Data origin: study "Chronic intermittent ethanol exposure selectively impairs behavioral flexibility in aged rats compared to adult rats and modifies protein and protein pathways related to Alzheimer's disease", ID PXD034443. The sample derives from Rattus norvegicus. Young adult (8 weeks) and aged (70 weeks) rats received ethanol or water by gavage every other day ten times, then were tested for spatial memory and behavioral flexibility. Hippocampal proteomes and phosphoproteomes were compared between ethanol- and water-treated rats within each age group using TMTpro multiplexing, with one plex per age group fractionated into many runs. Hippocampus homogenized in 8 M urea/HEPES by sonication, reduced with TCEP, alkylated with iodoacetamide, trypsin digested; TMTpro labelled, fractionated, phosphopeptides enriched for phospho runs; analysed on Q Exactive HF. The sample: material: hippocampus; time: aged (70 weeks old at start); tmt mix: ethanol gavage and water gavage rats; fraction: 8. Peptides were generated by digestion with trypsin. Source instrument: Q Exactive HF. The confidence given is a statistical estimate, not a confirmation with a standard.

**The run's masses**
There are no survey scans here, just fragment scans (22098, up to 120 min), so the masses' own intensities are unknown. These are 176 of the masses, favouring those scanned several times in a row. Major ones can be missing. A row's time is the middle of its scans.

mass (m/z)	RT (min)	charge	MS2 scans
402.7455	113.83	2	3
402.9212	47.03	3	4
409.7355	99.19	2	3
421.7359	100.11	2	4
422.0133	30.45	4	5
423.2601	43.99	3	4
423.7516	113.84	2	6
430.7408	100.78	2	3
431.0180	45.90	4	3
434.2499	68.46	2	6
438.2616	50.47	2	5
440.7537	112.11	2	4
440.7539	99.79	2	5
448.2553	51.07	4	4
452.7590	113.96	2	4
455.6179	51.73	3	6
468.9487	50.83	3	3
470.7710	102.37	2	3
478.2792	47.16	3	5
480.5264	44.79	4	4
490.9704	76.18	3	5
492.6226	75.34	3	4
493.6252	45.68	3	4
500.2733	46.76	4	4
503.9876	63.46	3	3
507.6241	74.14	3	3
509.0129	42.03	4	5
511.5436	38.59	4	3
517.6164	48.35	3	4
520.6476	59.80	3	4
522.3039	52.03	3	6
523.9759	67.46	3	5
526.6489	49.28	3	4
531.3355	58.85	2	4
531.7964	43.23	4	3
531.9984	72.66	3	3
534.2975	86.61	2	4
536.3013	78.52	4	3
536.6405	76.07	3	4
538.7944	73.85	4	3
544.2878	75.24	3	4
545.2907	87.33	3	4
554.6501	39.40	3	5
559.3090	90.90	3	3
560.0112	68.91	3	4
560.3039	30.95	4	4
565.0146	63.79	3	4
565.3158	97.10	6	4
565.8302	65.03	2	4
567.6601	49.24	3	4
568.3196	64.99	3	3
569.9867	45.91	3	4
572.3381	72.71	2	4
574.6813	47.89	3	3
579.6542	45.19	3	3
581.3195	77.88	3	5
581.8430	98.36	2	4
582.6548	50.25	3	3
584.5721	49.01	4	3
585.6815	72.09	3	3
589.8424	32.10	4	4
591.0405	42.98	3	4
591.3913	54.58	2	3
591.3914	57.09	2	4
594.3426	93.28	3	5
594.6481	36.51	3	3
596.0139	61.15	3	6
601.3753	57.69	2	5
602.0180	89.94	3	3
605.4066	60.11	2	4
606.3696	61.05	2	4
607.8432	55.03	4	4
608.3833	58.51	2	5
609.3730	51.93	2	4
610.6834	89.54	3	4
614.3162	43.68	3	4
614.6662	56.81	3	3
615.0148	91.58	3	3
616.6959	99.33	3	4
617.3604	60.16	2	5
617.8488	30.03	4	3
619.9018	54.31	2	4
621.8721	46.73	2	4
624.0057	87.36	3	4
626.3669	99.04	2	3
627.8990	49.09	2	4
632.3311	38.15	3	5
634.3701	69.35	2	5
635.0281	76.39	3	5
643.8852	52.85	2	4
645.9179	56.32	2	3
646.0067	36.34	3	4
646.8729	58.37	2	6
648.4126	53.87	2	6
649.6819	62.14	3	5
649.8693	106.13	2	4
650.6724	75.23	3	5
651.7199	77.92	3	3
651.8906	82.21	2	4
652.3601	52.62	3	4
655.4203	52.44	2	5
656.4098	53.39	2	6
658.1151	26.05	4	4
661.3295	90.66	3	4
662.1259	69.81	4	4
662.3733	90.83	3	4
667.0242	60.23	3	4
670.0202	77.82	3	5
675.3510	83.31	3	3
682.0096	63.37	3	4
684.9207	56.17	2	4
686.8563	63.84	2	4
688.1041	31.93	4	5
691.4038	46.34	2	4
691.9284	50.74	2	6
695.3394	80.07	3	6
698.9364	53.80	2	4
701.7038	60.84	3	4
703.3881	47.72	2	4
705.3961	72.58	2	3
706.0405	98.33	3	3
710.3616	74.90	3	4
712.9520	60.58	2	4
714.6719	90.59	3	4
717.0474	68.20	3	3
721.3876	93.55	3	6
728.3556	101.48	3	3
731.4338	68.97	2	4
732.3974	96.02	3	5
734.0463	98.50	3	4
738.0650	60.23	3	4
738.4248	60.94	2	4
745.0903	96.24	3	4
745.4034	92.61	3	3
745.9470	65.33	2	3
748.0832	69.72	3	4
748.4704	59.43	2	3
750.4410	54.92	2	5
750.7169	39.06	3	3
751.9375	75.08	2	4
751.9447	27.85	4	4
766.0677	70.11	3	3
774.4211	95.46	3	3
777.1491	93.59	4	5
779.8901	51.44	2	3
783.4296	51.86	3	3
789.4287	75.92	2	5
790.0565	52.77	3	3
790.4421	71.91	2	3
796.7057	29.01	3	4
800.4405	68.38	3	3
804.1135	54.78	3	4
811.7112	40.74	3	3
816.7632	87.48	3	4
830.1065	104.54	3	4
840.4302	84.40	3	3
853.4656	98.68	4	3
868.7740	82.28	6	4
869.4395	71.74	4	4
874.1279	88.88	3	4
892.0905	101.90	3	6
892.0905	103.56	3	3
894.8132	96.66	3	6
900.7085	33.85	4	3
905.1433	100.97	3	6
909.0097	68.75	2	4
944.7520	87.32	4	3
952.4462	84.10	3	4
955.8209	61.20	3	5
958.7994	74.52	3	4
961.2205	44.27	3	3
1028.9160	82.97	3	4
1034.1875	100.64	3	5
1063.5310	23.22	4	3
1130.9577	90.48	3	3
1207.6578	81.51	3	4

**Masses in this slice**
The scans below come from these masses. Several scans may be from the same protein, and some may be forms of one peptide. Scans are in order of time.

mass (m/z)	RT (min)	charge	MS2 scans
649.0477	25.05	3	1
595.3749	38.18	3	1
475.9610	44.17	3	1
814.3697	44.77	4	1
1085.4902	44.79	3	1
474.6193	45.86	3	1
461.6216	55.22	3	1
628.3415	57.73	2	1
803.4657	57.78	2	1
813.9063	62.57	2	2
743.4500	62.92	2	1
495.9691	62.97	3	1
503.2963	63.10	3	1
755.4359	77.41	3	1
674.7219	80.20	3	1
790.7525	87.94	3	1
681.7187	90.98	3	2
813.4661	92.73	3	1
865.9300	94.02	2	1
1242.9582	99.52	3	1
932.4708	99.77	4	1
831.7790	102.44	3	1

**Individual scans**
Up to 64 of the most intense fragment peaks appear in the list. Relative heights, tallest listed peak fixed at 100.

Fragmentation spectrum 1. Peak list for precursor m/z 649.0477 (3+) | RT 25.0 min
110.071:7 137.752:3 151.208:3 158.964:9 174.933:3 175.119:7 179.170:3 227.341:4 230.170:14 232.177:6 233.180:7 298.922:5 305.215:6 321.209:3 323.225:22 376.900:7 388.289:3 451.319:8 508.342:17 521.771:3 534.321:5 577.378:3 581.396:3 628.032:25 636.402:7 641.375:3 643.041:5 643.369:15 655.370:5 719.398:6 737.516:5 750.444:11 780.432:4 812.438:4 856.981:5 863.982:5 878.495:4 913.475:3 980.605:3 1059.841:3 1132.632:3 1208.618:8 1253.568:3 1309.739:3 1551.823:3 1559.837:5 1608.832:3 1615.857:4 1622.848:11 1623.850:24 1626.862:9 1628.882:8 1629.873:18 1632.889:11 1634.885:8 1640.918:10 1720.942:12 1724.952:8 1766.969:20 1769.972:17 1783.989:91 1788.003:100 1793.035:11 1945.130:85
Sequence: [TMTpro]-K[TMTpro]GEGSQNQGK[TMTpro] (prob. 90%)
Source protein: Ribosome-binding protein 1 (Rrbp1, F1M853)
Annotation: 305.215 -> intact tag, 451.319 -> y1, 508.342 -> y2, 534.321 -> b5(2+), 636.402 -> y3, 643.041 -> precursor-H2O(3+), 643.369 -> precursor-NH3(3+), 655.370 -> b7(2+), 719.398 -> b8(2+), 737.516 -> b1, 750.444 -> y4, 878.495 -> y5, 980.605 -> b4, 1208.618 -> y9, 1309.739 -> b7, 1945.130 -> precursor

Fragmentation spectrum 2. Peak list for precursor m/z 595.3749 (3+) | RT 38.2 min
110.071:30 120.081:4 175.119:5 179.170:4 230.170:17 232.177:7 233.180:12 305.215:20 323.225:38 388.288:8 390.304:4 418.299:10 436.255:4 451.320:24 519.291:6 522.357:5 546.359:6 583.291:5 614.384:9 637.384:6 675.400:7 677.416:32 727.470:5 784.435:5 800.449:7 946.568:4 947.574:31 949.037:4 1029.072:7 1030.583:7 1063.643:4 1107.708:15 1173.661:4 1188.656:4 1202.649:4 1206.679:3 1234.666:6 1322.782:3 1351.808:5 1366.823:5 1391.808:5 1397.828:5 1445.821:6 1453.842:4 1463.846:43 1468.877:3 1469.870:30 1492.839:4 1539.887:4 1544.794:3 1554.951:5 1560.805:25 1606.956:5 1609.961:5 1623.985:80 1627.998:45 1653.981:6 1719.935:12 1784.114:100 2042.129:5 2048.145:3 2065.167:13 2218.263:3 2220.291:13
Sequence: [TMTpro]-LQEK[TMTpro]PEK[TMTpro] (prob. 90%)
Source protein: Interferon-induced protein with tetratricopeptide repeats 3 (Ifit3, A0ABK0M1M6)
Annotation: 305.215 -> intact tag, 390.304 -> a1, 418.299 -> b1, 451.320 -> y1, 546.359 -> b2, 675.400 -> b3, 677.416 -> y3, 1107.708 -> b4, 1366.823 -> y6, 1784.114 -> precursor

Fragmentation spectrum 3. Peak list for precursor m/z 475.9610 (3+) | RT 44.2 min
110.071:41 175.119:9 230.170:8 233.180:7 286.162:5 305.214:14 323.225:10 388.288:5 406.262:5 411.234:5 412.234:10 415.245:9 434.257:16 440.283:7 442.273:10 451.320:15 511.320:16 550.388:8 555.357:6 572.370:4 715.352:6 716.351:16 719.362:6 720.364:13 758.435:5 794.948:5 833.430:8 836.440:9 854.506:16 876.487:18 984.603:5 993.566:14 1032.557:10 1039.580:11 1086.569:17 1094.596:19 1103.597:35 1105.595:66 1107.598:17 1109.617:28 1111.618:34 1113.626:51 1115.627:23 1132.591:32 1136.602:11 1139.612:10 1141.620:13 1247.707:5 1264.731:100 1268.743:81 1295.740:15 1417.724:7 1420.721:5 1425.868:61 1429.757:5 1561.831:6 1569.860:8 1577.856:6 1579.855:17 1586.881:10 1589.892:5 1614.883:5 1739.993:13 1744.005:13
Sequence: [TMTpro]-HLIADVK[TMTpro] and a sodium ion in place of a proton (+21.982 Da), position not fixed by the fragments (prob. 40%) / another sequence or form (prob. 60%)
Source protein: Solute carrier family 15 member 2 (Slc15a2, Q63424), if the peptide is right
Annotation: 110.071 -> immonium H, 305.214 -> intact tag, 442.273 -> b1, 451.320 -> y1, 550.388 -> y2, 555.357 -> b2, 758.435 -> y4, 876.487 -> b5, 984.603 -> y6, 1425.868 -> precursor

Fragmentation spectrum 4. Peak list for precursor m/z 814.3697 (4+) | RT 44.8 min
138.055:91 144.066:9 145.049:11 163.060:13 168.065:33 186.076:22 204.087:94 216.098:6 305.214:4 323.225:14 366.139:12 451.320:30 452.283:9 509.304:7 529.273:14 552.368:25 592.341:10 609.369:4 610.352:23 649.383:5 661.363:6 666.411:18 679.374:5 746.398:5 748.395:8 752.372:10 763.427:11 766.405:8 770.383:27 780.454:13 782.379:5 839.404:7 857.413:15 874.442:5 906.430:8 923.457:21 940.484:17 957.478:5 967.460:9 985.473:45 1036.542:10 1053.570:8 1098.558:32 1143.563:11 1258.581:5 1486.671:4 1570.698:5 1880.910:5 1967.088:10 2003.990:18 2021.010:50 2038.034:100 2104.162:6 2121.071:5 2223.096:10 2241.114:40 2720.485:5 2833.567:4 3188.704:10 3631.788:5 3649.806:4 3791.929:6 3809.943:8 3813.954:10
Sequence: [TMTpro]-FGTC[Carbamidomethyl]SQLC[Carbamidomethyl]N[Glycan:HexNAc2Hex5]NTK[TMTpro] (prob. 90%)
Source protein: Prolow-density lipoprotein receptor-related protein 1 (Lrp1, G3V928)
Annotation: 138.055 -> ox HexNAc fragment, 144.066 -> ox HexNAc fragment, 168.065 -> ox HexNAc-2H2O, 186.076 -> ox HexNAc-H2O, 204.087 -> ox HexNAc, 216.098 -> int SQ, 305.214 -> intact tag, 366.139 -> ox HexHexNAc, 451.320 -> y1, 452.283 -> b1, 509.304 -> b2, 552.368 -> y2, 592.341 -> b3-H2O, 610.352 -> b3, 649.383 -> y3-NH3, 666.411 -> y3, 752.372 -> b4-H2O, 763.427 -> y4-NH3, 770.383 -> b4, 780.454 -> y4, 839.404 -> b5-H2O, 857.413 -> b5, 923.457 -> y5-NH3, 940.484 -> y5, 957.478 -> a6, 967.460 -> b6-H2O, 985.473 -> b6, 1036.542 -> y6-NH3, 1053.570 -> y6, 1098.558 -> b7, 1258.581 -> b8, 1486.671 -> b10, 1570.698 -> b11-NH3, 2038.034 -> Y0, 2241.114 -> Y1

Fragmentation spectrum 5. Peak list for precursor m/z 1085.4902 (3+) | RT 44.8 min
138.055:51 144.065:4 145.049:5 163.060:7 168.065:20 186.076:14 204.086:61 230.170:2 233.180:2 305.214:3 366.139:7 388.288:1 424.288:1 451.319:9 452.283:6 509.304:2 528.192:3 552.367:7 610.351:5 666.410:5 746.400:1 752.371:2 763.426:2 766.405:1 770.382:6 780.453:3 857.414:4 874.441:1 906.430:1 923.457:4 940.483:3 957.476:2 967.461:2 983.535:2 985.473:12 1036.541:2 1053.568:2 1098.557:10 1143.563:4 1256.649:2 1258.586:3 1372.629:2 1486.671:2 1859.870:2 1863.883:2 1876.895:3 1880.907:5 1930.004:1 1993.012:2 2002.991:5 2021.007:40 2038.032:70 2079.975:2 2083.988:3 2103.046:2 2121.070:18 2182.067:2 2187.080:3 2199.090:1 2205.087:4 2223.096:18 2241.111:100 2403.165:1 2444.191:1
Sequence: [TMTpro]-FGTC[Carbamidomethyl]SQLC[Carbamidomethyl]N[Glycan:HexNAc2Hex5]NTK[TMTpro] (prob. 90%)
Source protein: Prolow-density lipoprotein receptor-related protein 1 (Lrp1, G3V928)
Annotation: 138.055 -> ox HexNAc fragment, 144.065 -> ox HexNAc fragment, 168.065 -> ox HexNAc-2H2O, 186.076 -> ox HexNAc-H2O, 204.086 -> ox HexNAc, 305.214 -> intact tag, 366.139 -> ox HexHexNAc, 424.288 -> a1, 451.319 -> y1, 452.283 -> b1, 509.304 -> b2, 528.192 -> ox Hex2HexNAc, 552.367 -> y2, 610.351 -> b3, 666.410 -> y3, 752.371 -> b4-H2O, 763.426 -> y4-NH3, 770.382 -> b4, 780.453 -> y4, 857.414 -> b5, 923.457 -> y5-NH3, 940.483 -> y5, 957.476 -> a6, 967.461 -> b6-H2O, 985.473 -> b6, 1036.541 -> y6-NH3, 1053.568 -> y6, 1098.557 -> b7, 1258.586 -> b8, 1372.629 -> b9, 1486.671 -> b10, 2038.032 -> Y0, 2241.111 -> Y1, 2444.191 -> Y2

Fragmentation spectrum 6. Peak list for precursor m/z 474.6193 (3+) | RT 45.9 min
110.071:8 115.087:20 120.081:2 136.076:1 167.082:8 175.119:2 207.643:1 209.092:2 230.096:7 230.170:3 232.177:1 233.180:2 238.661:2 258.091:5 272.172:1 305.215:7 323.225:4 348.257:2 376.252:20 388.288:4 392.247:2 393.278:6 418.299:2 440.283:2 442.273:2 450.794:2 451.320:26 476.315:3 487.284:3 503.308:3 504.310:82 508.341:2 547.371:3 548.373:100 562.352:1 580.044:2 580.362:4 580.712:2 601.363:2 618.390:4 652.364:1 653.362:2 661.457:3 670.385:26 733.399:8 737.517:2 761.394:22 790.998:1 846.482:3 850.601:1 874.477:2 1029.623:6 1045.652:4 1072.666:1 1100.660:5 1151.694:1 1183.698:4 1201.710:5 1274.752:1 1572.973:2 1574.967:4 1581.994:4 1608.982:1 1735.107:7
Sequence: [TMTpro]-AQPC[Carbamidomethyl]IPK[TMTpro] (prob. 99%)
Source protein: Glucosylceramidase (Gba1, B2RYC9)
Annotation: 230.096 -> int PC[Carbamidomethyl]-CO, 258.091 -> int PC[Carbamidomethyl], 305.215 -> intact tag, 348.257 -> a1, 376.252 -> b1, 451.320 -> y1, 476.315 -> a2, 487.284 -> b2-NH3, 504.310 -> b2, 548.373 -> y2, 601.363 -> b3, 661.457 -> y3, 733.399 -> a4, 761.394 -> b4, 846.482 -> a5, 874.477 -> b5

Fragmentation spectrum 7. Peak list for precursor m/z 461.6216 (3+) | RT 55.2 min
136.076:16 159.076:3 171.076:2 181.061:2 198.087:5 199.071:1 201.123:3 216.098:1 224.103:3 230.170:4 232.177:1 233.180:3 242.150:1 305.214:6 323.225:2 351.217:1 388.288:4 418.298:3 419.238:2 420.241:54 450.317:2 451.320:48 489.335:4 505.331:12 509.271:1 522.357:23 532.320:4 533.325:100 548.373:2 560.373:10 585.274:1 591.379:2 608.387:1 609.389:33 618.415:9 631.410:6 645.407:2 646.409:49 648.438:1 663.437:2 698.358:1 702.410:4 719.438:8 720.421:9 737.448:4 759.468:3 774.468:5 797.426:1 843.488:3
Sequence: [TMTpro]-DLLQSAK[TMTpro] (prob. 99%)
Source protein: Amino acid transporter heavy chain SLC3A2 (Slc3a2, Q794F9)
Annotation: 159.076 -> int SA, 198.087 -> int QS-H2O, 216.098 -> int QS, 242.150 -> int LQ, 305.214 -> intact tag, 420.241 -> b1, 451.320 -> y1, 505.331 -> a2, 522.357 -> y2, 533.325 -> b2, 591.379 -> y3-H2O, 609.389 -> y3, 618.415 -> a3, 646.409 -> b3, 719.438 -> y4-H2O, 720.421 -> y4-NH3, 737.448 -> y4, 774.468 -> b4, 843.488 -> b5-H2O

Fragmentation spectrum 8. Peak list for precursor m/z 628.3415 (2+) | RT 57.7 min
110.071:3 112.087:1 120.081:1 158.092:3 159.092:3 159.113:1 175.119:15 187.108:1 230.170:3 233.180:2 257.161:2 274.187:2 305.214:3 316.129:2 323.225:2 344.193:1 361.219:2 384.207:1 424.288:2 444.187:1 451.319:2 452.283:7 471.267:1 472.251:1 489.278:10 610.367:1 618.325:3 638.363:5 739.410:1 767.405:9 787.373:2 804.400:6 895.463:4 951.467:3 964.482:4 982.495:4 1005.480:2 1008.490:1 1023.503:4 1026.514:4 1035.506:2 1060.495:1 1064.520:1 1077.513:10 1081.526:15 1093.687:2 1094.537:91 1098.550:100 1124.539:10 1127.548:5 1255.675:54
Sequence: [TMTpro]-FWEQSVR (prob. 99%)
Source protein: Glucosylceramidase (Gba1, B2RYC9)
Annotation: 112.087 -> immonium R-NH3, 120.081 -> immonium F, 158.092 -> y1-NH3, 159.092 -> immonium W, 175.119 -> y1, 257.161 -> y2-NH3, 274.187 -> y2, 305.214 -> intact tag, 344.193 -> y3-NH3, 361.219 -> y3, 424.288 -> a1, 444.187 -> int WEQ, 452.283 -> b1, 471.267 -> y4-H2O, 472.251 -> y4-NH3, 489.278 -> y4, 610.367 -> a2, 618.325 -> y5, 638.363 -> b2, 739.410 -> a3, 767.405 -> b3, 787.373 -> y6-NH3, 804.400 -> y6, 895.463 -> b4, 964.482 -> b5-H2O, 982.495 -> b5, 1255.675 -> precursor

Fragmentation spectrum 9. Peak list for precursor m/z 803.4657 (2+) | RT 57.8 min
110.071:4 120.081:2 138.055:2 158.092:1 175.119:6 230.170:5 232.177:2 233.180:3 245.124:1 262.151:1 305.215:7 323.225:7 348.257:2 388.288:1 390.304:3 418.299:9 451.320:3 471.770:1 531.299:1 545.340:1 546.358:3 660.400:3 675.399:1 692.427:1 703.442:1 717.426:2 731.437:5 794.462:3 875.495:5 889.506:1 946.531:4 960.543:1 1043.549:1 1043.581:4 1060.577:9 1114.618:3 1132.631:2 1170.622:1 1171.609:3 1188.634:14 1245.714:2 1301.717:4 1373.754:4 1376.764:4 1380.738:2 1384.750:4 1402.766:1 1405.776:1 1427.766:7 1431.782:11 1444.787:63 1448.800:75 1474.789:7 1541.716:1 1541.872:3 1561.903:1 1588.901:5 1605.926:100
Sequence: [TMTpro]-LQNAASATALVSR (prob. 99%)
Source protein: GATA zinc finger domain containing 2A (Gatad2a, A0ABK0LDI1)
Annotation: 158.092 -> y1-NH3, 175.119 -> y1, 245.124 -> y2-NH3, 262.151 -> y2, 305.215 -> intact tag, 390.304 -> a1, 418.299 -> b1, 545.340 -> y5, 546.358 -> b2, 660.400 -> b3, 703.442 -> a4, 717.426 -> y7, 731.437 -> b4, 794.462 -> precursor-H2O(2+), 875.495 -> y9, 889.506 -> b6, 946.531 -> y10, 960.543 -> b7, 1043.549 -> y11-NH3, 1043.581 -> b8-H2O, 1060.577 -> y11, 1114.618 -> b9-H2O, 1132.631 -> b9, 1170.622 -> y12-H2O, 1171.609 -> y12-NH3, 1188.634 -> y12, 1245.714 -> b10, 1605.926 -> precursor

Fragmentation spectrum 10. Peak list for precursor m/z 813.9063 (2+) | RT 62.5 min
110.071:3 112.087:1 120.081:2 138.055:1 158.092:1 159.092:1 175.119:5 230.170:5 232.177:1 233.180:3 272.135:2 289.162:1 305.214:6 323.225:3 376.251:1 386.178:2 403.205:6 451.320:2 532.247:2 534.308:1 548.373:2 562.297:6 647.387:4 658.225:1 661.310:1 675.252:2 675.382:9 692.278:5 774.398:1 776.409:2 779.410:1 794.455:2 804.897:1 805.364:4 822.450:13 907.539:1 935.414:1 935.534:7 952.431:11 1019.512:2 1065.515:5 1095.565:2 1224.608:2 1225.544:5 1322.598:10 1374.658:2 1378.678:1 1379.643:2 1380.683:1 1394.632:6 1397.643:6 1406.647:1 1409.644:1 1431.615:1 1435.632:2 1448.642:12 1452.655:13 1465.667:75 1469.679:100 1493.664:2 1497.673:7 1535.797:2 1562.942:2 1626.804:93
Sequence: [TMTpro]-PC[Carbamidomethyl]IFIC[Carbamidomethyl]ENNR (prob. 99%)
Source protein: Pyruvate dehydrogenase E1 component subunit alpha, somatic form, mitochondrial (Pdha1, P26284)
Annotation: 112.087 -> immonium R-NH3, 120.081 -> immonium F, 158.092 -> y1-NH3, 175.119 -> y1, 272.135 -> y2-NH3, 289.162 -> y2, 305.214 -> intact tag, 386.178 -> y3-NH3, 403.205 -> y3, 532.247 -> y4, 534.308 -> a2, 562.297 -> b2, 647.387 -> a3, 675.252 -> y5-NH3, 675.382 -> b3, 692.278 -> y5, 794.455 -> a4, 804.897 -> precursor-H2O(2+), 805.364 -> y6, 822.450 -> b4, 907.539 -> a5, 935.534 -> b5, 952.431 -> y7, 1065.515 -> y8, 1095.565 -> b6, 1224.608 -> b7, 1225.544 -> y9, 1626.804 -> precursor

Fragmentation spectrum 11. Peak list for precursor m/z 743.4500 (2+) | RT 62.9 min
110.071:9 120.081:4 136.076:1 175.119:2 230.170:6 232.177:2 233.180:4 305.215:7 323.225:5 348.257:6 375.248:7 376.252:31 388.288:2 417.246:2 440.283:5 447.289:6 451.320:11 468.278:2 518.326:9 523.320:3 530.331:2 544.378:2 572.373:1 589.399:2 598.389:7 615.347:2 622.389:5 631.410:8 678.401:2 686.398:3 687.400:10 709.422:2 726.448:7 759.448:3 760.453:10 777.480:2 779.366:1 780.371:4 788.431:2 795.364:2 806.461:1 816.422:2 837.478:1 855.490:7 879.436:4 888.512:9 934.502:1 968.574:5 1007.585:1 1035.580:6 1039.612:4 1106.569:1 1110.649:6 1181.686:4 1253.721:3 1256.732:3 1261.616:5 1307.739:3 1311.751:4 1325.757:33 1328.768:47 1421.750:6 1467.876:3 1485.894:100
Sequence: [TMTpro]-AAALEQFK[TMTpro] (prob. 99%)
Source protein: proton-translocating NAD(P)(+) transhydrogenase (Nnt, A0A8I6A0P0)
Annotation: 120.081 -> immonium F, 305.215 -> intact tag, 348.257 -> a1, 376.252 -> b1, 447.289 -> b2, 451.320 -> y1, 518.326 -> b3, 598.389 -> y2, 631.410 -> b4, 709.422 -> y3-NH3, 726.448 -> y3, 760.453 -> b5, 837.478 -> y4-H2O, 855.490 -> y4, 888.512 -> b6, 968.574 -> y5, 1007.585 -> a7, 1035.580 -> b7, 1039.612 -> y6, 1110.649 -> y7, 1485.894 -> precursor

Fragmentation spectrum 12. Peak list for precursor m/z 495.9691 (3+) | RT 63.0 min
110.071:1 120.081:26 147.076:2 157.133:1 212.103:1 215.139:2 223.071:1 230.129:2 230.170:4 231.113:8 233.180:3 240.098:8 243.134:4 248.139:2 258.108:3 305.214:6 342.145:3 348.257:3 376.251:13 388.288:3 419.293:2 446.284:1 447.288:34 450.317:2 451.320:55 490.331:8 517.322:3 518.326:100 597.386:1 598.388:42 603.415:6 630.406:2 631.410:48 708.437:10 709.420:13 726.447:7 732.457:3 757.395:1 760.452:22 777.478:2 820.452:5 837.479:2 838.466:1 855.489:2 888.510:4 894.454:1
Same neutral mass as scan 11, in a different charge state and at about the same time. Shared peaks include that scan's b3, b4, b5, b6, y1, y2, y3 and y4.
Sequence: [TMTpro]-AAALEQFK[TMTpro] (prob. 99%)
Source protein: proton-translocating NAD(P)(+) transhydrogenase (Nnt, A0A8I6A0P0)
Annotation: 120.081 -> immonium F, 215.139 -> int LE-CO, 240.098 -> int EQ-H2O, 243.134 -> int LE, 258.108 -> int EQ, 305.214 -> intact tag, 348.257 -> a1, 376.251 -> b1, 419.293 -> a2, 447.288 -> b2, 451.320 -> y1, 490.331 -> a3, 518.326 -> b3, 598.388 -> y2, 603.415 -> a4, 631.410 -> b4, 708.437 -> y3-H2O, 709.420 -> y3-NH3, 726.447 -> y3, 732.457 -> a5, 760.452 -> b5, 837.479 -> y4-H2O, 838.466 -> y4-NH3, 855.489 -> y4, 888.510 -> b6

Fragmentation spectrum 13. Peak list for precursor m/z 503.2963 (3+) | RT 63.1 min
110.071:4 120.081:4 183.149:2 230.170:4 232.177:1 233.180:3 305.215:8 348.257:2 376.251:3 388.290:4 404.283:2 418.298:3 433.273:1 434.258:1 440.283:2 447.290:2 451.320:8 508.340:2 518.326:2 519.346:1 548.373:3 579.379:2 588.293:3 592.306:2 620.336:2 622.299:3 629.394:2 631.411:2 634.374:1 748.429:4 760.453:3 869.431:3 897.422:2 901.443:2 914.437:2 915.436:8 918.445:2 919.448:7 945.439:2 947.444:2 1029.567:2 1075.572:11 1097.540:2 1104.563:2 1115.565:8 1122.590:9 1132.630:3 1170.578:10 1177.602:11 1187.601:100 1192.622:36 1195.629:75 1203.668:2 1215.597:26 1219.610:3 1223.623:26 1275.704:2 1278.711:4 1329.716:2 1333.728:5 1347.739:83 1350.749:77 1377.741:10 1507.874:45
Sequence: unidentified

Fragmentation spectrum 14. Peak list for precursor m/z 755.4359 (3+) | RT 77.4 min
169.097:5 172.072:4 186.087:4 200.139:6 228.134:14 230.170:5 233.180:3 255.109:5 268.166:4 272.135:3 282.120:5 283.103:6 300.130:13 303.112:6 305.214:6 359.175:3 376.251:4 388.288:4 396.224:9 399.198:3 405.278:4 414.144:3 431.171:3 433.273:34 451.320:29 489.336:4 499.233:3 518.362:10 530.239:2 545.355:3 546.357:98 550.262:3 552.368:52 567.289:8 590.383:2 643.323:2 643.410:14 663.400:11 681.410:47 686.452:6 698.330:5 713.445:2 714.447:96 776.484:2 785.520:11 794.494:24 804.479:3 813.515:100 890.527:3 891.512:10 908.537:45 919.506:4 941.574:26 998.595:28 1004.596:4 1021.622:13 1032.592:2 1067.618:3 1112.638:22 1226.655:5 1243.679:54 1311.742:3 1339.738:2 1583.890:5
Sequence: [TMTpro]-QIPAVQGNMINLETK[TMTpro] (prob. 99%)
Source protein: Solute carrier family 15 member 2 (Slc15a2, Q63424)
Annotation: 169.097 -> int PA, 172.072 -> int GN, 186.087 -> int QG, 200.139 -> int VQ-CO, 228.134 -> int VQ, 268.166 -> int PAV, 300.130 -> int QGN, 303.112 -> int GNM, 305.214 -> intact tag, 359.175 -> int NMI, 396.224 -> int PAVQ, 399.198 -> int VQGN, 405.278 -> a1, 431.171 -> int QGNM, 433.273 -> b1, 451.320 -> y1, 518.362 -> a2, 546.357 -> b2, 552.368 -> y2, 567.289 -> int PAVQGN, 643.410 -> b3, 663.400 -> y3-H2O, 681.410 -> y3, 686.452 -> a4, 714.447 -> b4, 776.484 -> y4-H2O, 785.520 -> a5, 794.494 -> y4, 813.515 -> b5, 890.527 -> y5-H2O, 891.512 -> y5-NH3, 908.537 -> y5, 941.574 -> b6, 998.595 -> b7, 1004.596 -> y6-NH3, 1021.622 -> y6, 1112.638 -> b8, 1226.655 -> b9-NH3, 1243.679 -> b9, 1339.738 -> b10-NH3, 1583.890 -> b12

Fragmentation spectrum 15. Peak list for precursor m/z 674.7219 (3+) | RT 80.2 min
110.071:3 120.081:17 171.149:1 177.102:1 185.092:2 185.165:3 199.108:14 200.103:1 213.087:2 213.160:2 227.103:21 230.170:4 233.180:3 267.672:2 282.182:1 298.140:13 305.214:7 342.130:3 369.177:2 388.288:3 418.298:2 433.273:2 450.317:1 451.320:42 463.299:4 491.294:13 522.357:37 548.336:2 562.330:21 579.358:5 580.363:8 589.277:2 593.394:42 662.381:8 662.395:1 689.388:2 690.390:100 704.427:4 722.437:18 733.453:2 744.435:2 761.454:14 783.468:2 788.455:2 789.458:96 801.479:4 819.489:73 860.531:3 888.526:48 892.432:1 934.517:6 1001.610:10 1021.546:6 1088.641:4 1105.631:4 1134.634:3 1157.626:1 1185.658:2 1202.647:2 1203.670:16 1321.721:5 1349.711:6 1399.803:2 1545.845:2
Sequence: [TMTpro]-WAQVVLSDPEAAK[TMTpro] (prob. 99%)
Source protein: Glucosylceramidase (Gba1, B2RYC9)
Annotation: 185.092 -> int DP-CO, 185.165 -> int VL-CO, 199.108 -> int PE-CO, 200.103 -> int AQ, 213.087 -> int DP, 213.160 -> int VL, 227.103 -> int PE, 298.140 -> int PEA, 305.214 -> intact tag, 342.130 -> int DPE, 369.177 -> int PEAA, 451.320 -> y1, 463.299 -> a1, 491.294 -> b1, 522.357 -> y2, 562.330 -> b2, 593.394 -> y3, 662.395 -> a3, 690.390 -> b3, 704.427 -> y4-H2O, 722.437 -> y4, 789.458 -> b4, 801.479 -> y5-H2O, 819.489 -> y5, 860.531 -> a5, 888.526 -> b5, 934.517 -> y6, 1001.610 -> b6, 1021.546 -> y7, 1088.641 -> b7, 1134.634 -> y8, 1185.658 -> b8-H2O, 1203.670 -> b8

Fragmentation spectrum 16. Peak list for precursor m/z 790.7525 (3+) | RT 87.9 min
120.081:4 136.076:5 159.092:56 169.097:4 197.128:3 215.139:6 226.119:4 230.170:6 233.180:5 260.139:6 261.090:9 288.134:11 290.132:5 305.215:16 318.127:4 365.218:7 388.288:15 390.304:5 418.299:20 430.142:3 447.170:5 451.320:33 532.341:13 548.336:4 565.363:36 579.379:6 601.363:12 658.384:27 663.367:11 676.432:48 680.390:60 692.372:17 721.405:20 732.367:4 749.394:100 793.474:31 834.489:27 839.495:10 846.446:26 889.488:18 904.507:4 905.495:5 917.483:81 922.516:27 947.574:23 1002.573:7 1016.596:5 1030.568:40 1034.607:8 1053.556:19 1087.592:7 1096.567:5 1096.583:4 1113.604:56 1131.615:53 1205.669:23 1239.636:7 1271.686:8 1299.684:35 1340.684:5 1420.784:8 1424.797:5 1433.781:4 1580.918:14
Sequence: [TMTpro]-INC[Carbamidomethyl]GPALTWMEIDNK[TMTpro] (prob. 99%)
Source protein: Rho GTPase activating protein 32 (Arhgap32, A0ABK0LN08)
Annotation: 159.092 -> immonium W, 169.097 -> int PA, 197.128 -> int LT-H2O, 215.139 -> int LT, 226.119 -> int GPA, 260.139 -> int TW-CO, 261.090 -> int ME, 288.134 -> int TW, 290.132 -> int WM-CO, 305.215 -> intact tag, 318.127 -> int WM, 390.304 -> a1, 418.299 -> b1, 447.170 -> int WME, 451.320 -> y1, 532.341 -> b2, 548.336 -> y2-NH3, 565.363 -> y2, 663.367 -> y3-NH3, 680.390 -> y3, 692.372 -> b3, 732.367 -> b4-NH3, 749.394 -> b4, 793.474 -> y4, 846.446 -> b5, 889.488 -> a6, 904.507 -> y5-H2O, 905.495 -> y5-NH3, 917.483 -> b6, 922.516 -> y5, 1002.573 -> a7, 1030.568 -> b7, 1053.556 -> y6, 1113.604 -> b8-H2O, 1131.615 -> b8, 1239.636 -> y7, 1299.684 -> b9-H2O, 1340.684 -> y8

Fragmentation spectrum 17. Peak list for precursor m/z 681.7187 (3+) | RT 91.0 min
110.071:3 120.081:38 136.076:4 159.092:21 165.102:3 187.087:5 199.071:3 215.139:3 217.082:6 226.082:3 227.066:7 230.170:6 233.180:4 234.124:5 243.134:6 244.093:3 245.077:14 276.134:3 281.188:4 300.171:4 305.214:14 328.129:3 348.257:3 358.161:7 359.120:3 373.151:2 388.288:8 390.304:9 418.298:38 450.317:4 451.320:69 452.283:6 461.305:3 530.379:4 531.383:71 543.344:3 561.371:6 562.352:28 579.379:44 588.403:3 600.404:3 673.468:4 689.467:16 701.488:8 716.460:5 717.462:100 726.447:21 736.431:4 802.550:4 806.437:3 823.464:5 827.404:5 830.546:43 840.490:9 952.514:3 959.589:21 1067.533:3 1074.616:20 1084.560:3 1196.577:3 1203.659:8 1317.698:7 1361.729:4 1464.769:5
Sequence: [TMTpro]-ILWLEDENFQK[TMTpro] (prob. 99%)
Source protein: Ectopic P-granules 5 autophagy tethering factor (Epg5, A0A0G2JZ84)
Annotation: 120.081 -> immonium F, 159.092 -> immonium W, 215.139 -> int LE-CO, 217.082 -> int ED-CO, 226.082 -> int EN-H2O, 227.066 -> int ED-H2O, 243.134 -> int LE, 244.093 -> int EN, 245.077 -> int ED, 276.134 -> int FQ, 300.171 -> int LW, 305.214 -> intact tag, 358.161 -> int LED, 359.120 -> int DEN, 390.304 -> a1, 418.298 -> b1, 451.320 -> y1, 531.383 -> b2, 561.371 -> y2-H2O, 562.352 -> y2-NH3, 579.379 -> y2, 689.467 -> a3, 717.462 -> b3, 726.447 -> y3, 802.550 -> a4, 823.464 -> y4-NH3, 830.546 -> b4, 840.490 -> y4, 952.514 -> y5-NH3, 959.589 -> b5, 1067.533 -> y6-NH3, 1074.616 -> b6, 1084.560 -> y6, 1196.577 -> y7-NH3, 1203.659 -> b7, 1317.698 -> b8, 1464.769 -> b9

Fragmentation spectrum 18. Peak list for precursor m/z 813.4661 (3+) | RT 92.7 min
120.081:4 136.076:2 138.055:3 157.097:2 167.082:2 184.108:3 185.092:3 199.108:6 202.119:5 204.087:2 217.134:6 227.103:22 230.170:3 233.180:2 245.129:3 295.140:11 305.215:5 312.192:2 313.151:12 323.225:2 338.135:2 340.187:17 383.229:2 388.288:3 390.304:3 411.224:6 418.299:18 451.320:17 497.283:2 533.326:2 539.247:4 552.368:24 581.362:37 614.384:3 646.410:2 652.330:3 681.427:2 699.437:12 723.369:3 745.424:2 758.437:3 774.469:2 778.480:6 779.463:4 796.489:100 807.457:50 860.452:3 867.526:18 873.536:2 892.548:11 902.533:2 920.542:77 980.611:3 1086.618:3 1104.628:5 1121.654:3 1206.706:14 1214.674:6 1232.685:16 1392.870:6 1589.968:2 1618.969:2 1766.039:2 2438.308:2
Sequence: [TMTpro]-LYPELPSQPELAPFTK[TMTpro] (prob. 99%)
Source protein: Ectopic P-granules 5 autophagy tethering factor (Epg5, A0A0G2JZ84)
Annotation: 120.081 -> immonium F, 136.076 -> immonium Y, 157.097 -> int PS-CO, 167.082 -> int PS-H2O, 185.092 -> int PS, 199.108 -> int PE-CO, 217.134 -> int PF-CO, 227.103 -> int PE, 245.129 -> int PF, 295.140 -> int PSQ-H2O, 305.215 -> intact tag, 313.151 -> int PSQ, 340.187 -> int PEL, 390.304 -> a1, 411.224 -> int PELA, 418.299 -> b1, 451.320 -> y1, 539.247 -> int PSQPE, 552.368 -> y2, 581.362 -> b2, 652.330 -> int PELPSQ, 681.427 -> y3-H2O, 699.437 -> y3, 778.480 -> y4-H2O, 779.463 -> y4-NH3, 796.489 -> y4, 807.457 -> b4, 867.526 -> y5, 892.548 -> a5, 902.533 -> b5-H2O, 920.542 -> b5, 980.611 -> y6, 1086.618 -> b7-H2O, 1104.628 -> b7, 1206.706 -> y8, 1214.674 -> b8-H2O, 1232.685 -> b8

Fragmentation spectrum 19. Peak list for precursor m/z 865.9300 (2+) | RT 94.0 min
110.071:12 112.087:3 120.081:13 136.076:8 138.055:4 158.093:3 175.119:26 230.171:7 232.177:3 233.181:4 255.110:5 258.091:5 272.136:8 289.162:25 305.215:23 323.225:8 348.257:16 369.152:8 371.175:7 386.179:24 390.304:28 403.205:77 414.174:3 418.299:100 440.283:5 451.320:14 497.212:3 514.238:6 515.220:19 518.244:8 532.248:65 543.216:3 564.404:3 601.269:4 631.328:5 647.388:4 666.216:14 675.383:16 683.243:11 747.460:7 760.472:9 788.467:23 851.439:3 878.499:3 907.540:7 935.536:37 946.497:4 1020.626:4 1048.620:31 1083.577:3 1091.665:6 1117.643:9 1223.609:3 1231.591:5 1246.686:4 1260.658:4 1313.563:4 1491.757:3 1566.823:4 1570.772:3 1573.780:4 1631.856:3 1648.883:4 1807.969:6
Compared with scan 10, the neutral mass is about 104.05 Da heavier. Shared peaks include scan 10's y1, y2, y3 and y4.
Sequence: [TMTpro]-LPC[Carbamidomethyl]IFIC[Trioxidation]ENNR (prob. 90%)
Source protein: Pyruvate dehydrogenase E1 component subunit alpha, somatic form, mitochondrial (Pdha1, P26284)
Annotation: 112.087 -> immonium R-NH3, 120.081 -> immonium F, 158.093 -> y1-NH3, 175.119 -> y1, 258.091 -> int PC[Carbamidomethyl], 272.136 -> y2-NH3, 289.162 -> y2, 305.215 -> intact tag, 371.175 -> int PC[Carbamidomethyl]I, 386.179 -> y3-NH3, 390.304 -> a1, 403.205 -> y3, 418.299 -> b1, 514.238 -> y4-H2O, 515.220 -> y4-NH3, 518.244 -> int PC[Carbamidomethyl]IF, 532.248 -> y4, 631.328 -> int PC[Carbamidomethyl]IFI, 647.388 -> a3, 666.216 -> y5-NH3, 675.383 -> b3, 683.243 -> y5, 760.472 -> a4, 788.467 -> b4, 907.540 -> a5, 935.536 -> b5, 1020.626 -> a6, 1048.620 -> b6, 1313.563 -> y10

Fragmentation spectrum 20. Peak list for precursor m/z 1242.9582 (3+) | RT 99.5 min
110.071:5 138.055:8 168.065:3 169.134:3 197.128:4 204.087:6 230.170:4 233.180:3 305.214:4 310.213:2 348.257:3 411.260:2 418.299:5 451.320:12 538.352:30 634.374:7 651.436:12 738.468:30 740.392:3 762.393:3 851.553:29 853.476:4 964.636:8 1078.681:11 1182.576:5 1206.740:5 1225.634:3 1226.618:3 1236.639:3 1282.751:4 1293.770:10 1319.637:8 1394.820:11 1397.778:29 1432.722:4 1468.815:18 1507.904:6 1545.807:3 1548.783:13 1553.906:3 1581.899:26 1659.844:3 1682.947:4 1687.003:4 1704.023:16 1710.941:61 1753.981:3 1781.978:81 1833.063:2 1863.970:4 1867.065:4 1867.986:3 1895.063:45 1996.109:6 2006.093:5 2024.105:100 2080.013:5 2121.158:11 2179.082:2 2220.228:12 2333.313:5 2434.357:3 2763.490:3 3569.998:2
Sequence: [TMTpro]-VFGC[Carbamidomethyl]DLGEHLLNSGFEVPQVLQSC[Carbamidomethyl]TAFIER (prob. 60%) / another sequence or form (prob. 40%)
Source protein: Rho GTPase activating protein 32 (Arhgap32, A0ABK0LN08), if the peptide is right
Annotation: 110.071 -> immonium H, 305.214 -> intact tag, 1182.576 -> b8, 1319.637 -> b9, 1432.722 -> b10, 1545.807 -> b11, 1548.783 -> y13, 1659.844 -> b12, 2080.013 -> b16, 2179.082 -> b17

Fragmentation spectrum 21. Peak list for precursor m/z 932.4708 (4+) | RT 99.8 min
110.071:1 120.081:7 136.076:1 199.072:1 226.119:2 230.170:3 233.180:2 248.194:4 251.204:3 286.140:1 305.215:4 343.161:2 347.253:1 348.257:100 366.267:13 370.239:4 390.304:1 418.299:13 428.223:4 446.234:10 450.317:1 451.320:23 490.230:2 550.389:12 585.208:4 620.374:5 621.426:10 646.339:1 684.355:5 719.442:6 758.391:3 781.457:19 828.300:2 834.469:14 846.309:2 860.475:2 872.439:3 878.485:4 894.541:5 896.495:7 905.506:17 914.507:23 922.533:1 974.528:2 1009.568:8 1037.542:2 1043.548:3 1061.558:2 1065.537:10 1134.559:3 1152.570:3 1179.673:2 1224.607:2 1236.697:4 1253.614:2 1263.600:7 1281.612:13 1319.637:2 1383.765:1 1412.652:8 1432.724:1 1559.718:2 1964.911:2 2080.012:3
Sequence: [TMTpro]-VFGC[Carbamidomethyl]DLGEHLLNSGFEVPQVLQSC[Carbamidomethyl]TAFIER (prob. 60%) / another sequence or form (prob. 40%)
Source protein: Rho GTPase activating protein 32 (Arhgap32, A0ABK0LN08), if the peptide is right
Annotation: 110.071 -> immonium H, 120.081 -> immonium F, 305.215 -> intact tag, 1224.607 -> y10, 1319.637 -> b9, 1432.724 -> b10, 2080.012 -> b16

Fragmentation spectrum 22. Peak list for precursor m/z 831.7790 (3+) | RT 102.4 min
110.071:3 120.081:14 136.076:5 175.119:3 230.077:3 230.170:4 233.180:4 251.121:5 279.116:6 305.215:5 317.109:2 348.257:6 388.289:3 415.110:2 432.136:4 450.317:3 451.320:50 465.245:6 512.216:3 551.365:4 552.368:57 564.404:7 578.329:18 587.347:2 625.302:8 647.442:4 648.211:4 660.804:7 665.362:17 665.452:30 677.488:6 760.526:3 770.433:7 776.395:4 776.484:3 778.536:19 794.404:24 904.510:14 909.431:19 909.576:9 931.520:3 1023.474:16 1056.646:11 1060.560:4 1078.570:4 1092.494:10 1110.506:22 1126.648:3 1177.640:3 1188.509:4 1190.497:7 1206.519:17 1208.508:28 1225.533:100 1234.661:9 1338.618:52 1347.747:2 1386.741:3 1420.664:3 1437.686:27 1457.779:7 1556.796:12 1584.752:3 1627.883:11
Sequence: [TMTpro]-C[Carbamidomethyl]LSEDNSDLVFMLLTK[TMTpro] (prob. 99%)
Source protein: Ectopic P-granules 5 autophagy tethering factor (Epg5, A0A0G2JZ84)
Annotation: 120.081 -> immonium F, 230.077 -> int DN, 251.121 -> int FM-CO, 279.116 -> int FM, 305.215 -> intact tag, 317.109 -> int DNS, 432.136 -> int DNSD, 451.320 -> y1, 465.245 -> b1, 552.368 -> y2, 578.329 -> b2, 647.442 -> y3-H2O, 665.362 -> b3, 665.452 -> y3, 760.526 -> y4-H2O, 776.395 -> b4-H2O, 778.536 -> y4, 794.404 -> b4, 909.431 -> b5, 909.576 -> y5, 1023.474 -> b6, 1056.646 -> y6, 1092.494 -> b7-H2O, 1110.506 -> b7, 1208.508 -> b8-NH3, 1225.533 -> b8, 1338.618 -> b9, 1420.664 -> b10-NH3, 1437.686 -> b10, 1584.752 -> b11

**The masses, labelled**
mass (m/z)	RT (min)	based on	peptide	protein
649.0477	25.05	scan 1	[TMTpro]-K[TMTpro]GEGSQNQGK[TMTpro]	Rrbp1
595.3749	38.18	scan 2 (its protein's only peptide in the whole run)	[TMTpro]-LQEK[TMTpro]PEK[TMTpro]	Ifit3 (rests on one peptide)
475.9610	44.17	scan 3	[TMTpro]-HLIADVK[TMTpro] with a sodium ion in place of a proton (+21.982 Da) (unlocalised) (only a guess)	Slc15a2, if the peptide is right
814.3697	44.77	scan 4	[TMTpro]-FGTC[Carbamidomethyl]SQLC[Carbamidomethyl]N[Glycan:HexNAc2Hex5]NTK[TMTpro]	Lrp1
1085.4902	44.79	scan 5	[TMTpro]-FGTC[Carbamidomethyl]SQLC[Carbamidomethyl]N[Glycan:HexNAc2Hex5]NTK[TMTpro]	Lrp1
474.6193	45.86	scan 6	[TMTpro]-AQPC[Carbamidomethyl]IPK[TMTpro]	Gba1
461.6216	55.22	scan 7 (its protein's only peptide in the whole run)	[TMTpro]-DLLQSAK[TMTpro]	Slc3a2 (rests on one peptide)
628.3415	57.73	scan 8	[TMTpro]-FWEQSVR	Gba1
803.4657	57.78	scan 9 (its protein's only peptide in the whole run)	[TMTpro]-LQNAASATALVSR	Gatad2a (rests on one peptide)
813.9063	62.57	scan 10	[TMTpro]-PC[Carbamidomethyl]IFIC[Carbamidomethyl]ENNR	Pdha1
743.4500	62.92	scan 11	[TMTpro]-AAALEQFK[TMTpro]	Nnt
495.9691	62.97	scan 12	[TMTpro]-AAALEQFK[TMTpro]	Nnt
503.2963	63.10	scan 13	unknown	-
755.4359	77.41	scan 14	[TMTpro]-QIPAVQGNMINLETK[TMTpro]	Slc15a2
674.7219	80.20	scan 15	[TMTpro]-WAQVVLSDPEAAK[TMTpro]	Gba1
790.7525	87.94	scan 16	[TMTpro]-INC[Carbamidomethyl]GPALTWMEIDNK[TMTpro]	Arhgap32
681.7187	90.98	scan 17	[TMTpro]-ILWLEDENFQK[TMTpro]	Epg5
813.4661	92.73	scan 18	[TMTpro]-LYPELPSQPELAPFTK[TMTpro]	Epg5
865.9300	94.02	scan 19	[TMTpro]-LPC[Carbamidomethyl]IFIC[Trioxidation]ENNR	Pdha1
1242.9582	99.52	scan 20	[TMTpro]-VFGC[Carbamidomethyl]DLGEHLLNSGFEVPQVLQSC[Carbamidomethyl]TAFIER (uncertain)	Arhgap32, if the peptide is right
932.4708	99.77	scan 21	[TMTpro]-VFGC[Carbamidomethyl]DLGEHLLNSGFEVPQVLQSC[Carbamidomethyl]TAFIER (uncertain)	Arhgap32, if the peptide is right
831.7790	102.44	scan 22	[TMTpro]-C[Carbamidomethyl]LSEDNSDLVFMLLTK[TMTpro]	Epg5

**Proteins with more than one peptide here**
- Scans 6, 8 and 15: 3 peptides of Glucosylceramidase (Gba1, B2RYC9). These scans cover residues 20-26, 309-321 and 365-371 of its 515 residues.
- Scans 10 and 19: 2 peptides of Pyruvate dehydrogenase E1 component subunit alpha, somatic form, mitochondrial (Pdha1, P26284). These scans cover residues 216-226 of its 390 residues.
- Scans 17, 18 and 22: 3 peptides of Ectopic P-granules 5 autophagy tethering factor (Epg5, A0A0G2JZ84). These scans cover residues 240-255, 1404-1414 and 1749-1764 of its 2575 residues.